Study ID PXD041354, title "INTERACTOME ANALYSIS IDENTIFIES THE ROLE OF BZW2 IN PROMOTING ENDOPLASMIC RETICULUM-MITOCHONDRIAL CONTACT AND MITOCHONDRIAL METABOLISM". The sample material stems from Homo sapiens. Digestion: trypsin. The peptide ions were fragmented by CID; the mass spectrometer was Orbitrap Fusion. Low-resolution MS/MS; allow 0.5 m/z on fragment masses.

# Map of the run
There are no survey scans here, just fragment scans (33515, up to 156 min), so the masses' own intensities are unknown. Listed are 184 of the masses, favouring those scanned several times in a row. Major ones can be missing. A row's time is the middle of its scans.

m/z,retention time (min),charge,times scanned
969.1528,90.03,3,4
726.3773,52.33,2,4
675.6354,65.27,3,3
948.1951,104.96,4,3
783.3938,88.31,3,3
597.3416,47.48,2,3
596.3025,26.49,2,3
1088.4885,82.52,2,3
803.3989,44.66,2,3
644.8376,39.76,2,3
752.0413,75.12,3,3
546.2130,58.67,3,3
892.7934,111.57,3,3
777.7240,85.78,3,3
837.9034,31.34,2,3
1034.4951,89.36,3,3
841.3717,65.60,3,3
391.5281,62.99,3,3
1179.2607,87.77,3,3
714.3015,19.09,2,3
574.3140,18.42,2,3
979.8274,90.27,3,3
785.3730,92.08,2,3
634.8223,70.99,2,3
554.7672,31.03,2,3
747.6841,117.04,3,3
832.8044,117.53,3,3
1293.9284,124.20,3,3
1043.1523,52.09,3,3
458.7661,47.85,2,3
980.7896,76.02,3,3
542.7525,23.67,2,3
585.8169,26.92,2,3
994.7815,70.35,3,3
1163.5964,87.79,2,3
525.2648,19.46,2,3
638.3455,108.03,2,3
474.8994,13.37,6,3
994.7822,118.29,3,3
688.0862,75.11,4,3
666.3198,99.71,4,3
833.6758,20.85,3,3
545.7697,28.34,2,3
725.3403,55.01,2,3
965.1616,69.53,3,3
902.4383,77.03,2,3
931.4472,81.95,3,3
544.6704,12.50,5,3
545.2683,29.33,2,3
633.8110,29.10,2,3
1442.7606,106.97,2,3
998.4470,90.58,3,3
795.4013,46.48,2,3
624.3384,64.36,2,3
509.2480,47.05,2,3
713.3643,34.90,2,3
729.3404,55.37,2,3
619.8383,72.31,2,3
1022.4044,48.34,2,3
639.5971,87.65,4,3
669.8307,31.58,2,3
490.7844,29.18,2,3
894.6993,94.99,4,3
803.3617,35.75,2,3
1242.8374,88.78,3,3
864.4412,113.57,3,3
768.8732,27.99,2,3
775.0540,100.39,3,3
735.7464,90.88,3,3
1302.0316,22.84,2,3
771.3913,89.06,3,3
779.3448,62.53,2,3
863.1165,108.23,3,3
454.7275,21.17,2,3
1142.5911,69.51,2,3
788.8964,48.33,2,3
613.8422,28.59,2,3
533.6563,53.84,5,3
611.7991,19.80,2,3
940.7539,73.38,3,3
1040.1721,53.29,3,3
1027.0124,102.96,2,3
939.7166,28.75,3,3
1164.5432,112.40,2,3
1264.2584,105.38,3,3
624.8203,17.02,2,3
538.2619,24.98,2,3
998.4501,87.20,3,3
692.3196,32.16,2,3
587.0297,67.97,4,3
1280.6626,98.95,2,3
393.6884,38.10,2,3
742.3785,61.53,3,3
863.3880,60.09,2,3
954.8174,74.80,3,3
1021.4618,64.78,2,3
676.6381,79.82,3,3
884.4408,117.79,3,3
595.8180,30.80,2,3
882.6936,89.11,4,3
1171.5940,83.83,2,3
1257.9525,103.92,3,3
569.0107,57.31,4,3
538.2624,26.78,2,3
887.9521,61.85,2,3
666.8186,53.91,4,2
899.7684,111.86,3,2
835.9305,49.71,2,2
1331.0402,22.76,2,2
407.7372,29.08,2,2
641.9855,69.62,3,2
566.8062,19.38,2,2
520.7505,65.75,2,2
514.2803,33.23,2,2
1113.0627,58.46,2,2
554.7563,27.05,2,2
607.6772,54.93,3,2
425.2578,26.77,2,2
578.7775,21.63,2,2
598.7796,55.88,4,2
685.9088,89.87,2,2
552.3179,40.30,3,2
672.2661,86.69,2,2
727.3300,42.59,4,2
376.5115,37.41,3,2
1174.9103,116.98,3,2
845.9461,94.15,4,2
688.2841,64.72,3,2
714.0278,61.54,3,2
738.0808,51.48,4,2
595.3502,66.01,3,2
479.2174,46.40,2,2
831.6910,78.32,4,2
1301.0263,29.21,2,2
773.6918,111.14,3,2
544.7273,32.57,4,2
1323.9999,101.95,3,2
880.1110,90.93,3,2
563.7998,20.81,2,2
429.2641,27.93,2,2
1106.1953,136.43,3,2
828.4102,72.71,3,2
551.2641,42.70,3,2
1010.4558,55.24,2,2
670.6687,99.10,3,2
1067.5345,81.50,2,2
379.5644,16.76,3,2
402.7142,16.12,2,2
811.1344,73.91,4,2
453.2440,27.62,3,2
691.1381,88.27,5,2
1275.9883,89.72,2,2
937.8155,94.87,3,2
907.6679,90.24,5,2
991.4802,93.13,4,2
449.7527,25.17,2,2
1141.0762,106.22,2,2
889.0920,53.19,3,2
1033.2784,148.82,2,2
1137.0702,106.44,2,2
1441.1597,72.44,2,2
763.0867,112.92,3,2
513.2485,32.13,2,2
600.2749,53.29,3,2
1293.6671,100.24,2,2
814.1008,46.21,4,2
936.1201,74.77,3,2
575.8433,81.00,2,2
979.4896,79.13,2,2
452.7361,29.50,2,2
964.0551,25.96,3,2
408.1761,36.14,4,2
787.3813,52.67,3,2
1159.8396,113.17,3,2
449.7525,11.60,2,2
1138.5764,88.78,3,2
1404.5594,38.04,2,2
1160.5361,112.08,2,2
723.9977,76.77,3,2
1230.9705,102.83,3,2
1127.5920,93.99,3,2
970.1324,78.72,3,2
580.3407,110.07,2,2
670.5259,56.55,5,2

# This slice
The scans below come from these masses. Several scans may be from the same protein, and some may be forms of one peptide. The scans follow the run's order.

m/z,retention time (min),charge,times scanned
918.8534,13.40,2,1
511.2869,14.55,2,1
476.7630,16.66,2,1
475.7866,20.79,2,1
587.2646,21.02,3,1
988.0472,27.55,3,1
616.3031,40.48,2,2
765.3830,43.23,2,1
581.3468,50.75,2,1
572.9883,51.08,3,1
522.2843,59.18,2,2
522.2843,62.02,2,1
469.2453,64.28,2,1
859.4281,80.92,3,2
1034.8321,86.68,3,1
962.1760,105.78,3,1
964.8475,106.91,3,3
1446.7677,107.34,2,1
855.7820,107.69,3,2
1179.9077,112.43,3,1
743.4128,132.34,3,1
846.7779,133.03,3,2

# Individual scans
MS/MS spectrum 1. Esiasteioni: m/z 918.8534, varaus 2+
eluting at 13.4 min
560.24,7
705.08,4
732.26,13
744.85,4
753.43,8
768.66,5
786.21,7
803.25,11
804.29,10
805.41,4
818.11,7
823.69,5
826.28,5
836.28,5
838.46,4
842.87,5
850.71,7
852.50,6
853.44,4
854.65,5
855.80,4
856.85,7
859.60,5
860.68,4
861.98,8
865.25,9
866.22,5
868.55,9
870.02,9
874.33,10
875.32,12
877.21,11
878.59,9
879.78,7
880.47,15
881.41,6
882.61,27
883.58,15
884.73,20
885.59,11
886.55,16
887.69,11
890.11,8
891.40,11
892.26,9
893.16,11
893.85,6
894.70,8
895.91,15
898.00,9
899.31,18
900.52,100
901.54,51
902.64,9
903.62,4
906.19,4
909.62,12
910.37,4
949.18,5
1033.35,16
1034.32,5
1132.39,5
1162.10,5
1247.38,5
Candidate: MAEGGSGDVDDAGDC[Carbamidomethyl]SGAR[Label:13C(6)15N(4)]
Match confidence: 99%
Not ruled out: none
From: Armadillo repeat-containing X-linked protein 3 (ARMCX3, Q9UH62)
Peak annotations:
mz,ion
560.24,y5
705.08,b8
732.26,y7
753.43,y16++
803.25,y8
909.62,parent-H2O++
1033.35,y10
1132.39,y11
1247.38,y12

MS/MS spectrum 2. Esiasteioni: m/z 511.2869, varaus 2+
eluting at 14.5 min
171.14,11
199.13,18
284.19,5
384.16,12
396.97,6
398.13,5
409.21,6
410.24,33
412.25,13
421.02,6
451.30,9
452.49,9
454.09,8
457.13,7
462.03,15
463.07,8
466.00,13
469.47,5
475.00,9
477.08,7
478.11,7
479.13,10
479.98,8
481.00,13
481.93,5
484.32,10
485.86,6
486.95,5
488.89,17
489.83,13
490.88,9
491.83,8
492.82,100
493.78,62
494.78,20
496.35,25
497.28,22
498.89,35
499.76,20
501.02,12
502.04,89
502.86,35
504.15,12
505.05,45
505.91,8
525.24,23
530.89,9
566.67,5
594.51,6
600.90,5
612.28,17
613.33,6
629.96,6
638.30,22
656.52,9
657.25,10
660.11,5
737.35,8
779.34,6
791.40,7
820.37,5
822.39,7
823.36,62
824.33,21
Candidate: VVGQLDPQR[Label:13C(6)15N(4)]
Match confidence: 99%
Not ruled out: none
From: Glutaminyl-peptide cyclotransferase-like protein (QPCTL, Q9NXS2)
Peak annotations:
mz,ion
171.14,a2
199.13,b2
384.16,b4
410.24,y3
412.25,y7++
502.04,parent-H2O++
525.24,y4
612.28,b6
613.33,b6 13C
638.30,y5
820.37,b8-NH3
823.36,y7
824.33,y7 13C

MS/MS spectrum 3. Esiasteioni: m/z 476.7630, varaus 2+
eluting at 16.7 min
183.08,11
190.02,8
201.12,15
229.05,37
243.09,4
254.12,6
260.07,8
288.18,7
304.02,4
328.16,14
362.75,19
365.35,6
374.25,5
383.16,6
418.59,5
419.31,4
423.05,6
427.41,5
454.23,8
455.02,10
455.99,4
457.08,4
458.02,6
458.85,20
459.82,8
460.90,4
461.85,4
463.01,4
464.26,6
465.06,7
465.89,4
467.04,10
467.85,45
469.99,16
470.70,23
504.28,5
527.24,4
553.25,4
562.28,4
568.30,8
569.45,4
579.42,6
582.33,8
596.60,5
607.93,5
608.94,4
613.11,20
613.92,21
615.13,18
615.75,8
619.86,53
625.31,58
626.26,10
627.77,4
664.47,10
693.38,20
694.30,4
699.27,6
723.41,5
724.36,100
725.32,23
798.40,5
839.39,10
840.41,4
Candidate: LDVGNAEVK[Label:13C(6)15N(2)]
Match confidence: 99%
Not ruled out: none
From: B-cell receptor-associated protein 31 (BCAP31, P51572)
Peak annotations:
mz,ion
201.12,a2
229.05,b2
254.12,y2
328.16,b3
362.75,y7++
383.16,y3
454.23,y4
467.85,parent-H2O++
553.25,b6-NH3
568.30,y5
625.31,y6
626.26,y6 13C
699.27,b7
724.36,y7
725.32,y7 13C
798.40,b8
839.39,y8
840.41,y8 13C

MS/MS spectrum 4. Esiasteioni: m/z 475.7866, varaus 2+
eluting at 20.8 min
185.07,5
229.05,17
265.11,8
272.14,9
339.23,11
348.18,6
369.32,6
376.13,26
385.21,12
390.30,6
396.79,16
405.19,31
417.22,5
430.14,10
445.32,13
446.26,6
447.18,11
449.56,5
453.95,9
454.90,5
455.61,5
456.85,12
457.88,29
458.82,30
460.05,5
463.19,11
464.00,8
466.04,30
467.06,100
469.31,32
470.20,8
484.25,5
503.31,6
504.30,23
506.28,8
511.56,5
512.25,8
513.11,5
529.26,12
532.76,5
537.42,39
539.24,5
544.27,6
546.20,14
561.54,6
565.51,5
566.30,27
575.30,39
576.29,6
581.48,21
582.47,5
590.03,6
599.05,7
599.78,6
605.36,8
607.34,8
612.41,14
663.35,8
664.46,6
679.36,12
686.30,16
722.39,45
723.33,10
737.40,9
Candidate: SALIVQGPR[Label:13C(6)15N(4)]
Match confidence: 99%
Not ruled out: none
From: Proton-activated chloride channel (PACC1, Q9H813)
Peak annotations:
mz,ion
185.07,y1
265.11,y2-NH3
272.14,b3
339.23,y3
385.21,b4
396.79,y7++
467.06,parent-H2O++
484.25,b5
566.30,y5
612.41,b6
679.36,y6

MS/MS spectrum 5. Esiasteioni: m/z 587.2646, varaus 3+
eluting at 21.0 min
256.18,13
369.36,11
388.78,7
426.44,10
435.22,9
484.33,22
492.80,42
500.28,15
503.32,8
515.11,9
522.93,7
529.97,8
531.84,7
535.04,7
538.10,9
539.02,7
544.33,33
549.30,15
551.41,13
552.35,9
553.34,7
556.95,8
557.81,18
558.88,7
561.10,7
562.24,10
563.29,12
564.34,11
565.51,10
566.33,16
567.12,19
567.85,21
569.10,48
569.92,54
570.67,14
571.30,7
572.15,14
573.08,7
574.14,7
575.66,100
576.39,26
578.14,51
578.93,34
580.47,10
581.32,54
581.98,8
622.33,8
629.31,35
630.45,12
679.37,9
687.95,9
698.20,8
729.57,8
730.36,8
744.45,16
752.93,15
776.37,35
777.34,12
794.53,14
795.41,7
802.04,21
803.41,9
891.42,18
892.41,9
Candidate: SQHSSGNGNDFEMITK[Label:13C(6)15N(2)]
Match confidence: 99%
Not ruled out: none
From: Translocation protein SEC62 (SEC62, Q99442)
Peak annotations:
mz,ion
256.18,y2
369.36,y3 or b8-H2O++
388.78,y6++
435.22,b9++
492.80,b10++
500.28,y4
503.32,y8++
522.93,y9-H2O++
531.84,y9++
566.33,b11++ or b6-H2O
581.32,parent-H2O+++
629.31,y5
630.45,y5 13C
698.20,b7
752.93,b14++
776.37,y6
777.34,y6 13C
803.41,b15++
891.42,y7
892.41,y7 13C

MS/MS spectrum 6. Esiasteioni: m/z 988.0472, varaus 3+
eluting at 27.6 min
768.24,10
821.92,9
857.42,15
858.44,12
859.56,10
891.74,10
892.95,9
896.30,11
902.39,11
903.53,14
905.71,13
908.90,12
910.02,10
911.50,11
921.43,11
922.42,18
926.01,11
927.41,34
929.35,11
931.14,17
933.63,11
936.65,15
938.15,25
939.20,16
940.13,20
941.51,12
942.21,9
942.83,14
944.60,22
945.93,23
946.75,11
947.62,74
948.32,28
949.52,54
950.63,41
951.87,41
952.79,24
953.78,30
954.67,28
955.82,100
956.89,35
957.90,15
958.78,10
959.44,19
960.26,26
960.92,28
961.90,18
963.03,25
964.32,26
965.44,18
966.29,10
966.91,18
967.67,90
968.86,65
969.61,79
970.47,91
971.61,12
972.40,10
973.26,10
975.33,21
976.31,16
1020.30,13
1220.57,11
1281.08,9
Candidate: EELEQQTDGDC[Carbamidomethyl]EEDEEEENDGETPK[Label:13C(6)15N(2)]
Match confidence: 60%
Not ruled out: none
From: Translocation protein SEC62 (SEC62, Q99442), if the peptide is right
Peak annotations:
mz,ion
768.24,y7
966.91,y16++
973.26,b8

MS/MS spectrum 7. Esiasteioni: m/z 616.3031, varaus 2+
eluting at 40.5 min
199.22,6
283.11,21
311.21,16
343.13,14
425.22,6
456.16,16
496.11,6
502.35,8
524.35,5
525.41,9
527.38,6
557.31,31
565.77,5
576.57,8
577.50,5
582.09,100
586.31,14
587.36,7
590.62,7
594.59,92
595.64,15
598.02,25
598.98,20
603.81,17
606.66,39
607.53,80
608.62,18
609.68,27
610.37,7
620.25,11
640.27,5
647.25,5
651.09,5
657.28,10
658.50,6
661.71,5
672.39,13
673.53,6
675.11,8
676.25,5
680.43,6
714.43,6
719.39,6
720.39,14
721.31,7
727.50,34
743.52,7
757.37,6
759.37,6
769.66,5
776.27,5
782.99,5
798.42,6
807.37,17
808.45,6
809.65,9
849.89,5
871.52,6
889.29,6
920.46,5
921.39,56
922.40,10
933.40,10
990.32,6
Candidate: YFNSYTLTGR[Label:13C(6)15N(4)]
Match confidence: 99%
Not ruled out: none
From: ATP synthase F(0) complex subunit k, mitochondrial (ATP5MK, Q96IX5)
Peak annotations:
mz,ion
283.11,a2
311.21,b2
343.13,y3
425.22,b3
456.16,y4
557.31,y5
607.53,parent-H2O++
647.25,a5
657.28,b5-H2O
675.11,b5
720.39,y6
721.31,y6 13C
776.27,b6
807.37,y7
808.45,y7 13C
889.29,b7
921.39,y8
922.40,y8 13C
990.32,b8

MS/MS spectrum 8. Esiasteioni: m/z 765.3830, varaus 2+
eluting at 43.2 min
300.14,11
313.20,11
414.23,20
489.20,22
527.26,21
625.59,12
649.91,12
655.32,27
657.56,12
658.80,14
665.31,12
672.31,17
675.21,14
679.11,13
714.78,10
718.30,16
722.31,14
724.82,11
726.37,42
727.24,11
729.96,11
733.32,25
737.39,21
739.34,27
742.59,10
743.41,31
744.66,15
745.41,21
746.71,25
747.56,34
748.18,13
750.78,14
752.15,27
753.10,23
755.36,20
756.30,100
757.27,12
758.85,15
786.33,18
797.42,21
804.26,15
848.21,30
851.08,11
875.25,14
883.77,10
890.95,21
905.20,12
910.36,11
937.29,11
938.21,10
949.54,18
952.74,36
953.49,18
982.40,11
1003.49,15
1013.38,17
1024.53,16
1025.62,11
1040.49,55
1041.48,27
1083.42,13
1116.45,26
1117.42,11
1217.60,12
Candidate: SWTAADTAAQITQR[Label:13C(6)15N(4)]
Match confidence: 99%
Not ruled out: none
From: HLA class I histocompatibility antigen, B alpha chain (HLA-B, P01889) (or a close relative)
Peak annotations:
mz,ion
313.20,y2
414.23,y3
489.20,a5
527.26,y4
655.32,y5
726.37,y6
727.24,y6 13C
733.32,b7
756.30,parent-H2O++
786.33,b8-H2O
797.42,y7
804.26,b8
1003.49,b10
1013.38,y9
1116.45,b11
1117.42,b11 13C
1217.60,b12

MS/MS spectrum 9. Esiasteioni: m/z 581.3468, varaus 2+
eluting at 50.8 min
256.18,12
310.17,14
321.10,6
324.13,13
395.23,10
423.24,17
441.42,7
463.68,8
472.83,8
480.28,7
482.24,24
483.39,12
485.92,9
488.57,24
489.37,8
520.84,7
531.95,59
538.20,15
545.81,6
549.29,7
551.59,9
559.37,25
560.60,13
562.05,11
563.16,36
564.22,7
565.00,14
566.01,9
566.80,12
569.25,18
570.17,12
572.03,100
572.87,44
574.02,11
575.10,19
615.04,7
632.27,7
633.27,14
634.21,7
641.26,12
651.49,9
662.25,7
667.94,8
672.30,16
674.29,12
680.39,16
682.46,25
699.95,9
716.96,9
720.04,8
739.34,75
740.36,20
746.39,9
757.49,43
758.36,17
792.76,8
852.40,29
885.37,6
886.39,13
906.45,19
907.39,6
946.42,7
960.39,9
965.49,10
Candidate: VPLIGSLPEAR[Label:13C(6)15N(4)]
Match confidence: 99%
Not ruled out: none
From: Glutaminyl-peptide cyclotransferase-like protein (QPCTL, Q9NXS2)
Peak annotations:
mz,ion
256.18,y2
310.17,b3
395.23,a4
423.24,b4
480.28,b5
482.24,y4
531.95,y10++
549.29,b6-H2O
572.03,parent-H2O++
662.25,b7-H2O
680.39,b7
682.46,y6
739.34,y7
740.36,y7 13C
852.40,y8
906.45,b9
907.39,b9 13C
965.49,y9

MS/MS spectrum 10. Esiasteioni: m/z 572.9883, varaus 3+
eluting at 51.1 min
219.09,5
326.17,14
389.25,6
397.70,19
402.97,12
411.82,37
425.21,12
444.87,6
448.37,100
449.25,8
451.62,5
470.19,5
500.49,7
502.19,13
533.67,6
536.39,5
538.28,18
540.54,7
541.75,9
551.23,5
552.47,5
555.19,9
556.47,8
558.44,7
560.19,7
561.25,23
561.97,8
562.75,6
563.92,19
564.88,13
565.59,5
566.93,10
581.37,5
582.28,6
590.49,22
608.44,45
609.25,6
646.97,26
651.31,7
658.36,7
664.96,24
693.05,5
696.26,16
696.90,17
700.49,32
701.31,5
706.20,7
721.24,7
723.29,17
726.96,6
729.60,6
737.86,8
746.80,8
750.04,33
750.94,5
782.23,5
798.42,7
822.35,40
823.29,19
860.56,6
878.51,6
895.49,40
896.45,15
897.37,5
Candidate: VK[Label:13C(6)15N(2)]EDENVPFLLVGNK[Label:13C(6)15N(2)]
Match confidence: 99%
Not ruled out: none
From: Ras-related protein Ral-A (RALA, P11233)
Peak annotations:
mz,ion
219.09,b2-NH3
326.17,y3
411.82,b7++
425.21,y4
448.37,y8++
538.28,y5
555.19,y10++
566.93,parent-H2O+++
590.49,b10++
646.97,b11++
651.31,y6
696.26,b12++
723.29,b6
798.42,y7
822.35,b7
823.29,b7 13C
878.51,y8-NH3
895.49,y8
896.45,y8 13C

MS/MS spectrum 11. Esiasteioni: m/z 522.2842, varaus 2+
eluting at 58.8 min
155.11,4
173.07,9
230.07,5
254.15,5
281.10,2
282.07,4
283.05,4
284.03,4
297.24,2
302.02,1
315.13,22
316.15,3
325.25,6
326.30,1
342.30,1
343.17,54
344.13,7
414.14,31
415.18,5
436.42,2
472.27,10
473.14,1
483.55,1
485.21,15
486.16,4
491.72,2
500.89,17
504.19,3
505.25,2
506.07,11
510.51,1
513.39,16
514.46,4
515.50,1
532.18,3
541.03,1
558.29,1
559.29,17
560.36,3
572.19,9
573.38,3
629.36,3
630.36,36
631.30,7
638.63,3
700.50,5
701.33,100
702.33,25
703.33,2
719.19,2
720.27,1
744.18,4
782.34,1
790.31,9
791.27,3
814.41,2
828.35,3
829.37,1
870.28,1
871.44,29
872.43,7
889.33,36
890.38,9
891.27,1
Candidate: IQTGDNLFK[Label:13C(6)15N(2)]
Match confidence: 50%
Not ruled out: none
From: Zinc finger protein 606 (ZNF606, Q8WXB4), if the peptide is right
Peak annotations:
mz,ion
155.11,y1
315.13,a3
325.25,b3-H2O
343.17,b3
513.39,parent-H2O++
629.36,b6
701.33,y6
702.33,y6 13C
871.44,b8-H2O
889.33,b8
890.38,b8 13C

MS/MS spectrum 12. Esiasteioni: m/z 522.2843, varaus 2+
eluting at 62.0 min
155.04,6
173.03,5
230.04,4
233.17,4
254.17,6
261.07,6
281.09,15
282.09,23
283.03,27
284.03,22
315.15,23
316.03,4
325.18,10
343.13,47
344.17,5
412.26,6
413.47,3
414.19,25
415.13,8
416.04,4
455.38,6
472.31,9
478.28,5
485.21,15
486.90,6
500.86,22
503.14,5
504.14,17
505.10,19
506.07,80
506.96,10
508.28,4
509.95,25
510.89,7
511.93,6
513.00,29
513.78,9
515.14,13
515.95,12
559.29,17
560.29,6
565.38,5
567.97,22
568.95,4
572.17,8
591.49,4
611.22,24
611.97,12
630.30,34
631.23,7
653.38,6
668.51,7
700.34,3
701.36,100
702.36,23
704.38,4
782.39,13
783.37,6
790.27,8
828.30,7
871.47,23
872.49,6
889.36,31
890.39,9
Candidate: IQTGDNLFK[Label:13C(6)15N(2)]
Match confidence: 45%
Not ruled out: none
From: Zinc finger protein 606 (ZNF606, Q8WXB4), if the peptide is right
Peak annotations:
mz,ion
155.04,y1
315.15,a3
325.18,b3-H2O
343.13,b3
515.14,b5
611.22,b6-H2O
701.36,y6
702.36,y6 13C
871.47,b8-H2O
889.36,b8
890.39,b8 13C

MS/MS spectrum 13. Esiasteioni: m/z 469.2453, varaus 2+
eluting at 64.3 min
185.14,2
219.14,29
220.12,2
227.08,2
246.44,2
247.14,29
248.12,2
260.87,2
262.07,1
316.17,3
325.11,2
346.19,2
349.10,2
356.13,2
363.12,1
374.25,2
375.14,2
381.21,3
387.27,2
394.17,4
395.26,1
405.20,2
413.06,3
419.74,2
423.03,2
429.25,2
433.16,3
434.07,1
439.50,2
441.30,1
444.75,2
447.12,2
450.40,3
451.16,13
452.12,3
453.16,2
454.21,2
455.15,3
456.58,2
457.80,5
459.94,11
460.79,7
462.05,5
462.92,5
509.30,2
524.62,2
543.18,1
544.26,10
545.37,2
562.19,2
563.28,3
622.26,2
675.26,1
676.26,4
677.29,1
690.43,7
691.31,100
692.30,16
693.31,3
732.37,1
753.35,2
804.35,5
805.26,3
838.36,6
Candidate: VFFDLMR[Label:13C(6)15N(4)]
Match confidence: 99%
Not ruled out: none
From: Ras-related protein Ral-A (RALA, P11233) (or a close relative)
Peak annotations:
mz,ion
219.14,a2
247.14,b2
316.17,y2
346.19,y5++
394.17,b3
395.26,b3 13C
429.25,y3
459.94,parent-H2O++
509.30,b4
544.26,y4
545.37,y4 13C
691.31,y5
692.30,y5 13C
838.36,y6

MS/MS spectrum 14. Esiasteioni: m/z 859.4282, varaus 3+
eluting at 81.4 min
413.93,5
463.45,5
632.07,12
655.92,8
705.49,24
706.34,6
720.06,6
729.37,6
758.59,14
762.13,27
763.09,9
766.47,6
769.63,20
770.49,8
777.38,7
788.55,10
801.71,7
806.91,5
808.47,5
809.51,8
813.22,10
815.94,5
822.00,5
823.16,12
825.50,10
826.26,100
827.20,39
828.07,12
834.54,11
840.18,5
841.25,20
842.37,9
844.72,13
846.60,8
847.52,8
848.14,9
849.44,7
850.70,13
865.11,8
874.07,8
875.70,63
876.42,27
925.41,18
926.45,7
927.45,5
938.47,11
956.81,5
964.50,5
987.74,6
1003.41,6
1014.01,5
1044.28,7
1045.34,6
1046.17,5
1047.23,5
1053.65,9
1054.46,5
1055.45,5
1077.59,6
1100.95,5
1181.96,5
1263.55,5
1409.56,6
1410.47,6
Candidate: ETAEAFLGHPVTNAVITVPAYFND
Match confidence: 70%
Not ruled out: none
From: Heat shock 70 kDa protein 1-like (HSPA1L, P34931), if the peptide is right
Peak annotations:
mz,ion
720.06,b14++
769.63,b15++
808.47,y7-NH3
825.50,y7
826.26,b16++
876.42,b17++
938.47,b9-H2O
964.50,y18++
1053.65,b10
1054.46,b10 13C

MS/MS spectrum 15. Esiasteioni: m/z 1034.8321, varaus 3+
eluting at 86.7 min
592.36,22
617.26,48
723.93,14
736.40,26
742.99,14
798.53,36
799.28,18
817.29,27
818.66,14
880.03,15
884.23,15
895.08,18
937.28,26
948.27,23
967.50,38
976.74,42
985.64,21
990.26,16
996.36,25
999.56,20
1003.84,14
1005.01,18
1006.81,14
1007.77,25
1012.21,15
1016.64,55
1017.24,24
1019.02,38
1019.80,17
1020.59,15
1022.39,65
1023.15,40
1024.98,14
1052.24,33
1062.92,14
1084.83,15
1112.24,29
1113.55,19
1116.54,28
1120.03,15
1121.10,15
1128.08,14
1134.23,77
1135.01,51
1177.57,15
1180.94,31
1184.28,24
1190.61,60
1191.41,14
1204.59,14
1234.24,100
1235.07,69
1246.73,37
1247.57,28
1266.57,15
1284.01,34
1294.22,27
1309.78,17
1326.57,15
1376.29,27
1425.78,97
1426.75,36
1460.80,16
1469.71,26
Candidate: AYHMMNKFLGSFIDHVHKEMDYFIK via the M+1 peak
Match confidence: 80%
Not ruled out: none
From: Meckelin (TMEM67, Q5HYA8), if the peptide is right
Peak annotations:
mz,ion
723.93,y11++
742.99,y18+++
948.27,b23+++
1113.55,y18++
1177.57,y19++
1266.57,b21++
1309.78,y10

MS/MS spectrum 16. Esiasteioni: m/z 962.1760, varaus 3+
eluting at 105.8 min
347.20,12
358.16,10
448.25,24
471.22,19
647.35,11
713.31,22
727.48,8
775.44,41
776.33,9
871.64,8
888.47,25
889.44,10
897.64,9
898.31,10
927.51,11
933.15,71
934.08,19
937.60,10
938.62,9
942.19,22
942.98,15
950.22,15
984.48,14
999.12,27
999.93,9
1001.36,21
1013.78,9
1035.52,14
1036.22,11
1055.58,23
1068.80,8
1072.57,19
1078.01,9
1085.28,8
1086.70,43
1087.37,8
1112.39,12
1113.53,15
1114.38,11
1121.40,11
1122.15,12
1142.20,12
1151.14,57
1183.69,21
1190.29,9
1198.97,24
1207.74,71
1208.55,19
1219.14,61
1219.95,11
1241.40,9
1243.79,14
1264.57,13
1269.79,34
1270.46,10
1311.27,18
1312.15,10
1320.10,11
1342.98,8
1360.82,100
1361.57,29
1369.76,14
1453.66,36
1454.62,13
Candidate: DELILEGNDIELVSNSAALIQQATTVK
Match confidence: 99%
Not ruled out: none
From: Large ribosomal subunit protein uL6 (RPL9, P32969)
Peak annotations:
mz,ion
347.20,y3
358.16,b3
448.25,y4
471.22,b4
647.35,y6
713.31,b6
727.48,b13++
775.44,y7
776.33,y7 13C
871.64,b16++
888.47,y8
889.44,y8 13C
984.48,y9-NH3
999.12,b19++
1055.58,b20++ or y10-NH3
1072.57,y10
1086.70,y21++
1112.39,b10
1142.20,y22-H2O++
1151.14,y22++
1183.69,b22++
1207.74,y23++
1219.14,b23++
1241.40,b11
1269.79,b24++
1311.27,b25-H2O++
1320.10,b25++
1360.82,b26-H2O++
1369.76,b26++
1453.66,b13
1454.62,b13 13C

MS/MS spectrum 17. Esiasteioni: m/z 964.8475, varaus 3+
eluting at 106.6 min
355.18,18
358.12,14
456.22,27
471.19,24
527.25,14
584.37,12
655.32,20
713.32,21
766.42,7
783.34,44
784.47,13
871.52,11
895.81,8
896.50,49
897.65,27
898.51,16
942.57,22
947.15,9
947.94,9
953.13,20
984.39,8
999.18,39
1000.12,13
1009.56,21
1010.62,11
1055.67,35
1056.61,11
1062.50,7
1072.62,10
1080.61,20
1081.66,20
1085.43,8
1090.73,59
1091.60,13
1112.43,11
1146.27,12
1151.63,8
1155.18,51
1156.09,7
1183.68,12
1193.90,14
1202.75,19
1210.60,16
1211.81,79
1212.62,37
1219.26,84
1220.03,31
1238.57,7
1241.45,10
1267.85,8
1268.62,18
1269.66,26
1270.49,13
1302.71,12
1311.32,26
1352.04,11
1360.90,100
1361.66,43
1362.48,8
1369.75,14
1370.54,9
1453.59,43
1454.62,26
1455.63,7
Against scan 16, this peptide measures about 8.01 Da heavier. The peaks in common include scan 16's b11, b13, b16++, b19++, b22++, b23++, b24++ and b26++. Shifted by that mass: that scan's y3 to 355.18, y4 to 456.22, y6 to 655.32, y7 to 783.34, y8 to 896.50.
Candidate: DELILEGNDIELVSNSAALIQQATTVK[Label:13C(6)15N(2)]
Match confidence: 99%
Not ruled out: none
From: Large ribosomal subunit protein uL6 (RPL9, P32969)
Peak annotations:
mz,ion
355.18,y3
358.12,b3
456.22,y4
471.19,b4
527.25,y5
584.37,b5
655.32,y6
713.32,b6
766.42,y7-NH3
783.34,y7
784.47,y7 13C
871.52,b16++
896.50,y8
897.65,y8 13C
942.57,b18++
947.94,y18++
999.18,b19++
1009.56,y9
1010.62,y9 13C
1055.67,b20++
1080.61,y10
1081.66,y21-H2O++
1090.73,y21++
1112.43,b10
1151.63,y11
1155.18,y22++
1183.68,b22++
1202.75,y23-H2O++
1211.81,y23++
1219.26,b23++
1238.57,y12
1241.45,b11
1268.62,y24++
1269.66,b24++
1311.32,b25-H2O++
1360.90,b26-H2O++
1369.75,b26++
1453.59,b13
1454.62,b13 13C

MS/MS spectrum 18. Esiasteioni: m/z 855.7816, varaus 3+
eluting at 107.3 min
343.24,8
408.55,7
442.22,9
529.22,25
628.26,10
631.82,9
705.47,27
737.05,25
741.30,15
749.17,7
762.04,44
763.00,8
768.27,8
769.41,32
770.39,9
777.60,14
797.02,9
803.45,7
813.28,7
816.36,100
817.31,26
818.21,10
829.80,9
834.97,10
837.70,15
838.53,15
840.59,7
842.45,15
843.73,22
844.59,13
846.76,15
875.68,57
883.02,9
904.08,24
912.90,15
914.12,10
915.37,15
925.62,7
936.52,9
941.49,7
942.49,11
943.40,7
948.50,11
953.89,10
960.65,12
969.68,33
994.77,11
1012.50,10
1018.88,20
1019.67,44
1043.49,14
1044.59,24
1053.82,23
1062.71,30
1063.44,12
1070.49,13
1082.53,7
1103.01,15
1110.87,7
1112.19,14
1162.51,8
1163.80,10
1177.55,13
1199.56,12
Candidate: HVVDATLQEEAC[Carbamidomethyl]SLASLLVSVTSK[Label:13C(6)15N(2)]
Match confidence: 90%
Not ruled out: none
From: Exosome complex component RRP42 (EXOSC7, Q15024)
Peak annotations:
mz,ion
343.24,y3
442.22,y4
529.22,y5
628.26,y6
741.30,y7
768.27,b14-H2O++
777.60,b14++
813.28,b15++
904.08,b17-H2O++
912.90,b17++
915.37,y17++
941.49,y9
960.65,b18-H2O++
969.68,b18++
1012.50,y10
1018.88,b19++
1062.71,b20++
1112.19,b21++
1162.51,b22++

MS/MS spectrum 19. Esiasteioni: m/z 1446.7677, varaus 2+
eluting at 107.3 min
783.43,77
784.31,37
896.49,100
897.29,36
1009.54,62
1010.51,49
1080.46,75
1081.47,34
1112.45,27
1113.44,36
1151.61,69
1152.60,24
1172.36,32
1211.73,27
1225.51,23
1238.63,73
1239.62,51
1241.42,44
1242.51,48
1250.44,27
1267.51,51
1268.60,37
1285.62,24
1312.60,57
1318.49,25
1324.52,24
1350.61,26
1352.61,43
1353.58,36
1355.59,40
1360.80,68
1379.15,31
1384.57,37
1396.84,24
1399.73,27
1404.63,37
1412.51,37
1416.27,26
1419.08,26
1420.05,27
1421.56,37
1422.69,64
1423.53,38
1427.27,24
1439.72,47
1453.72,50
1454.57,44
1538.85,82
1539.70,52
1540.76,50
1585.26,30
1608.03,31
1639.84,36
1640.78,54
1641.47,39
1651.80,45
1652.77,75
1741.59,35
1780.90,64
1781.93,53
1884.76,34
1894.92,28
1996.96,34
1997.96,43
Same neutral mass as scan 17, in a different charge state. Recurring here: scan 17's b13, y7, y8, y9, y10, y11, y12 and y23++.
Candidate: DELILEGNDIELVSNSAALIQQATTVK[Label:13C(6)15N(2)]
Match confidence: 99%
Not ruled out: none
From: Large ribosomal subunit protein uL6 (RPL9, P32969)
Peak annotations:
mz,ion
783.43,y7
784.31,y7 13C
896.49,y8
897.29,y8 13C
1009.54,y9
1010.51,y9 13C
1080.46,y10
1081.47,y10 13C
1112.45,b10
1151.61,y11
1152.60,y11 13C
1211.73,y23++
1238.63,y12
1239.62,y12 13C
1241.42,b11
1324.52,y25++
1352.61,y13
1353.58,y13 13C
1439.72,y14
1453.72,b13
1454.57,b13 13C
1538.85,y15
1539.70,y15 13C
1651.80,y16
1780.90,y17
1781.93,y17 13C
1996.96,b19
1997.96,b19 13C

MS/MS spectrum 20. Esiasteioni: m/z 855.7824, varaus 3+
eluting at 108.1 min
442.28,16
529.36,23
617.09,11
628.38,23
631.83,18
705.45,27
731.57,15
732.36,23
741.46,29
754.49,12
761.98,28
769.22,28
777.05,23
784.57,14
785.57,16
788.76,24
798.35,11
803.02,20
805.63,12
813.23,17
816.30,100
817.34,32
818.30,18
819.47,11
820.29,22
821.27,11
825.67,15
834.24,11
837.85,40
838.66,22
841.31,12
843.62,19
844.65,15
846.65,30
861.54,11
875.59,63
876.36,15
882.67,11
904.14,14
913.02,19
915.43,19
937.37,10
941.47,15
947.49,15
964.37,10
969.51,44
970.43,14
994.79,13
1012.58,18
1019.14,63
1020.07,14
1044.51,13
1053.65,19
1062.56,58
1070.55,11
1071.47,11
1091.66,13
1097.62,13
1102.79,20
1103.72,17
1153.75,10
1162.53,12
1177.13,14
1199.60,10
The same precursor as scan 18. Shared peaks include scan 18's b22++, y4, y5, y6, y7, y9, y10 and y17++.
Candidate: HVVDATLQEEAC[Carbamidomethyl]SLASLLVSVTSK[Label:13C(6)15N(2)]
Match confidence: 90%
Not ruled out: none
From: Exosome complex component RRP42 (EXOSC7, Q15024)
Peak annotations:
mz,ion
442.28,y4
529.36,y5
628.38,y6
741.46,y7
813.23,b15++
913.02,b17++
915.43,y17++
941.47,y9
969.51,b18++
1012.58,y10
1019.14,b19++
1062.56,b20++
1162.53,b22++

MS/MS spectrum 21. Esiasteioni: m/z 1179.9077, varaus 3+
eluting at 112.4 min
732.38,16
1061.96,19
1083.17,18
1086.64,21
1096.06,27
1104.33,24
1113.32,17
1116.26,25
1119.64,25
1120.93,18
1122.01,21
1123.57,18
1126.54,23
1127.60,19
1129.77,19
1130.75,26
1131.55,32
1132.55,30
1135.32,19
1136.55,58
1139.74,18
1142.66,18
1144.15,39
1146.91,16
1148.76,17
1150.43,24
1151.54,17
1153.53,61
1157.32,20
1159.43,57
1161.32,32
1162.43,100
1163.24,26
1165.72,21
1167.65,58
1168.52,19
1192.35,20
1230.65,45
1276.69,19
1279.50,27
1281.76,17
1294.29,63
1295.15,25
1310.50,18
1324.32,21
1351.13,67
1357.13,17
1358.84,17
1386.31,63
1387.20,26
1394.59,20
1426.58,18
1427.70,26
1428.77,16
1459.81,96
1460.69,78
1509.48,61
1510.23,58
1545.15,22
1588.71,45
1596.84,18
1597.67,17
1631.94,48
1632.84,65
Candidate: FQSSAVM[Oxidation]ALQEASEAYLVGLFEDTNLC[Carbamidomethyl]AIHAK[Label:13C(6)15N(2)]
Match confidence: 90%
Not ruled out: none
From: Histone H3.2 (H3C15, Q71DI3)
Peak annotations:
mz,ion
1086.64,y19++
1150.43,y10
1151.54,y10 13C
1165.72,y21++
1279.50,y11 or b12
1294.29,y23++
1386.31,y25++
1426.58,y12
1459.81,y26++
1509.48,y27++
1545.15,y28++
1588.71,y29++ or b29++
1596.84,y14
1597.67,y14 13C
1631.94,y30++

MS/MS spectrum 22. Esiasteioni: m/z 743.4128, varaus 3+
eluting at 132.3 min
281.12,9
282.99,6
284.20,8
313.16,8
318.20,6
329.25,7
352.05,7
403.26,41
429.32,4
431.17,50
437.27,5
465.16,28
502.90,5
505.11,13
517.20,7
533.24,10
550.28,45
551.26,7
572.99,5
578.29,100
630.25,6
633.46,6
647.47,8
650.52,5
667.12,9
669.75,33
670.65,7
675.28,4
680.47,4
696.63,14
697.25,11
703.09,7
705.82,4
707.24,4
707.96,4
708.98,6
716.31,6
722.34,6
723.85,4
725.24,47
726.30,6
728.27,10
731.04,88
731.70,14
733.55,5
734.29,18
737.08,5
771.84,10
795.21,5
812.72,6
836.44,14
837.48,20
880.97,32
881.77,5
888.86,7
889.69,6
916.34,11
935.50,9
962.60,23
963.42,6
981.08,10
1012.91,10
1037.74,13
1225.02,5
Candidate: IIGINGDFFANMVVDAVLAIK[Label:13C(6)15N(2)]
Match confidence: 75%
Not ruled out: none
From: T-complex protein 1 subunit alpha (TCP1, P17987), if the peptide is right
Peak annotations:
mz,ion
284.20,b3
550.28,b6-H2O
647.47,b12++
696.63,b13++
836.44,y8
916.34,y17++
935.50,y9
981.08,b19++
1037.74,b20++

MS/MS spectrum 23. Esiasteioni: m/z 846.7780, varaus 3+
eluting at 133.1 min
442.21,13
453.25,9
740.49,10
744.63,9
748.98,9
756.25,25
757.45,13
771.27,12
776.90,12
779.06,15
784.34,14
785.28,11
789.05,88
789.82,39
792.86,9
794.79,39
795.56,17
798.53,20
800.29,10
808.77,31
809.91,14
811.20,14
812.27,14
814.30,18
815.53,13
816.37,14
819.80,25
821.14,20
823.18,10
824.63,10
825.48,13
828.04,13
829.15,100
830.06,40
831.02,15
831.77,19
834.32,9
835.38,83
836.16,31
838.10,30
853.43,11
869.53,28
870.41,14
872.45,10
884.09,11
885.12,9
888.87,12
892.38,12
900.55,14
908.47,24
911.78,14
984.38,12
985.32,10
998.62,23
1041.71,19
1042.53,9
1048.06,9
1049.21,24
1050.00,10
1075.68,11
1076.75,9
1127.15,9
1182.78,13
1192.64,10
Candidate: GVPQIEVTFDIDANGILNVTATDK[Label:13C(6)15N(2)]
Match confidence: 90%
Not ruled out: none
From: Heat shock 70 kDa protein 1A (HSPA1A, P0DMV8) (or a close relative)
Peak annotations:
mz,ion
442.21,y4
756.25,y7
757.45,y7 13C
779.06,b15++
784.34,y15++
824.63,b8
835.38,b16++
869.53,y8
870.41,y8 13C
908.47,y17++
998.62,b19++
1049.21,b20++
1192.64,b23++

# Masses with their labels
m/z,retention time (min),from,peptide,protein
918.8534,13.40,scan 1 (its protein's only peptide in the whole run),MAEGGSGDVDDAGDC[Carbamidomethyl]SGAR[Label:13C(6)15N(4)],ARMCX3 (rests on one peptide)
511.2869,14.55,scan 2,VVGQLDPQR[Label:13C(6)15N(4)],QPCTL
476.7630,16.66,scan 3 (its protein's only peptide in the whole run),LDVGNAEVK[Label:13C(6)15N(2)],BCAP31 (rests on one peptide)
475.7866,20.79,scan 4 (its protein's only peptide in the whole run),SALIVQGPR[Label:13C(6)15N(4)],PACC1 (rests on one peptide)
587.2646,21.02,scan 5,SQHSSGNGNDFEMITK[Label:13C(6)15N(2)],SEC62
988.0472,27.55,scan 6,EELEQQTDGDC[Carbamidomethyl]EEDEEEENDGETPK[Label:13C(6)15N(2)] (uncertain),"SEC62, if the peptide is right"
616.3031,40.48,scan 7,YFNSYTLTGR[Label:13C(6)15N(4)],ATP5MK
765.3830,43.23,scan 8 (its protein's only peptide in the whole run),SWTAADTAAQITQR[Label:13C(6)15N(4)],HLA-B (or a close relative) (rests on one peptide)
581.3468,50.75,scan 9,VPLIGSLPEAR[Label:13C(6)15N(4)],QPCTL
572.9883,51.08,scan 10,VK[Label:13C(6)15N(2)]EDENVPFLLVGNK[Label:13C(6)15N(2)],RALA
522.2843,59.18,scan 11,IQTGDNLFK[Label:13C(6)15N(2)] (only a guess),"ZNF606, if the peptide is right"
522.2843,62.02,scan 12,IQTGDNLFK[Label:13C(6)15N(2)] (only a guess),"ZNF606, if the peptide is right"
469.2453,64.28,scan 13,VFFDLMR[Label:13C(6)15N(4)],RALA (or a close relative)
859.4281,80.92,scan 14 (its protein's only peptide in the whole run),ETAEAFLGHPVTNAVITVPAYFND (uncertain),"HSPA1L, if the peptide is right (rests on one peptide)"
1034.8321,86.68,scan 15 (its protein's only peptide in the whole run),AYHMMNKFLGSFIDHVHKEMDYFIK via the M+1 peak (uncertain),"TMEM67, if the peptide is right (rests on one peptide)"
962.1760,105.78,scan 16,DELILEGNDIELVSNSAALIQQATTVK,RPL9
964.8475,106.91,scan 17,DELILEGNDIELVSNSAALIQQATTVK[Label:13C(6)15N(2)],RPL9
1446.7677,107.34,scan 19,DELILEGNDIELVSNSAALIQQATTVK[Label:13C(6)15N(2)],RPL9
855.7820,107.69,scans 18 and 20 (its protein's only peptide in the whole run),HVVDATLQEEAC[Carbamidomethyl]SLASLLVSVTSK[Label:13C(6)15N(2)],EXOSC7 (rests on one peptide)
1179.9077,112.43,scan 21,FQSSAVM[Oxidation]ALQEASEAYLVGLFEDTNLC[Carbamidomethyl]AIHAK[Label:13C(6)15N(2)],H3C15
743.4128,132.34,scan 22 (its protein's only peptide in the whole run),IIGINGDFFANMVVDAVLAIK[Label:13C(6)15N(2)] (uncertain),"TCP1, if the peptide is right (rests on one peptide)"
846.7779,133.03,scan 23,GVPQIEVTFDIDANGILNVTATDK[Label:13C(6)15N(2)],HSPA1A (or a close relative)

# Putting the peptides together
- Scans 2 and 9: 2 peptides of Glutaminyl-peptide cyclotransferase-like protein (QPCTL, Q9NXS2). These scans cover residues 70-80 and 84-92 of its 382 residues.
- Scans 10 and 13: 2 peptides of Ras-related protein Ral-A (RALA, P11233). These scans cover residues 114-128 and 167-173 of its 206 residues. 1 of the peptides could also come from a close relative.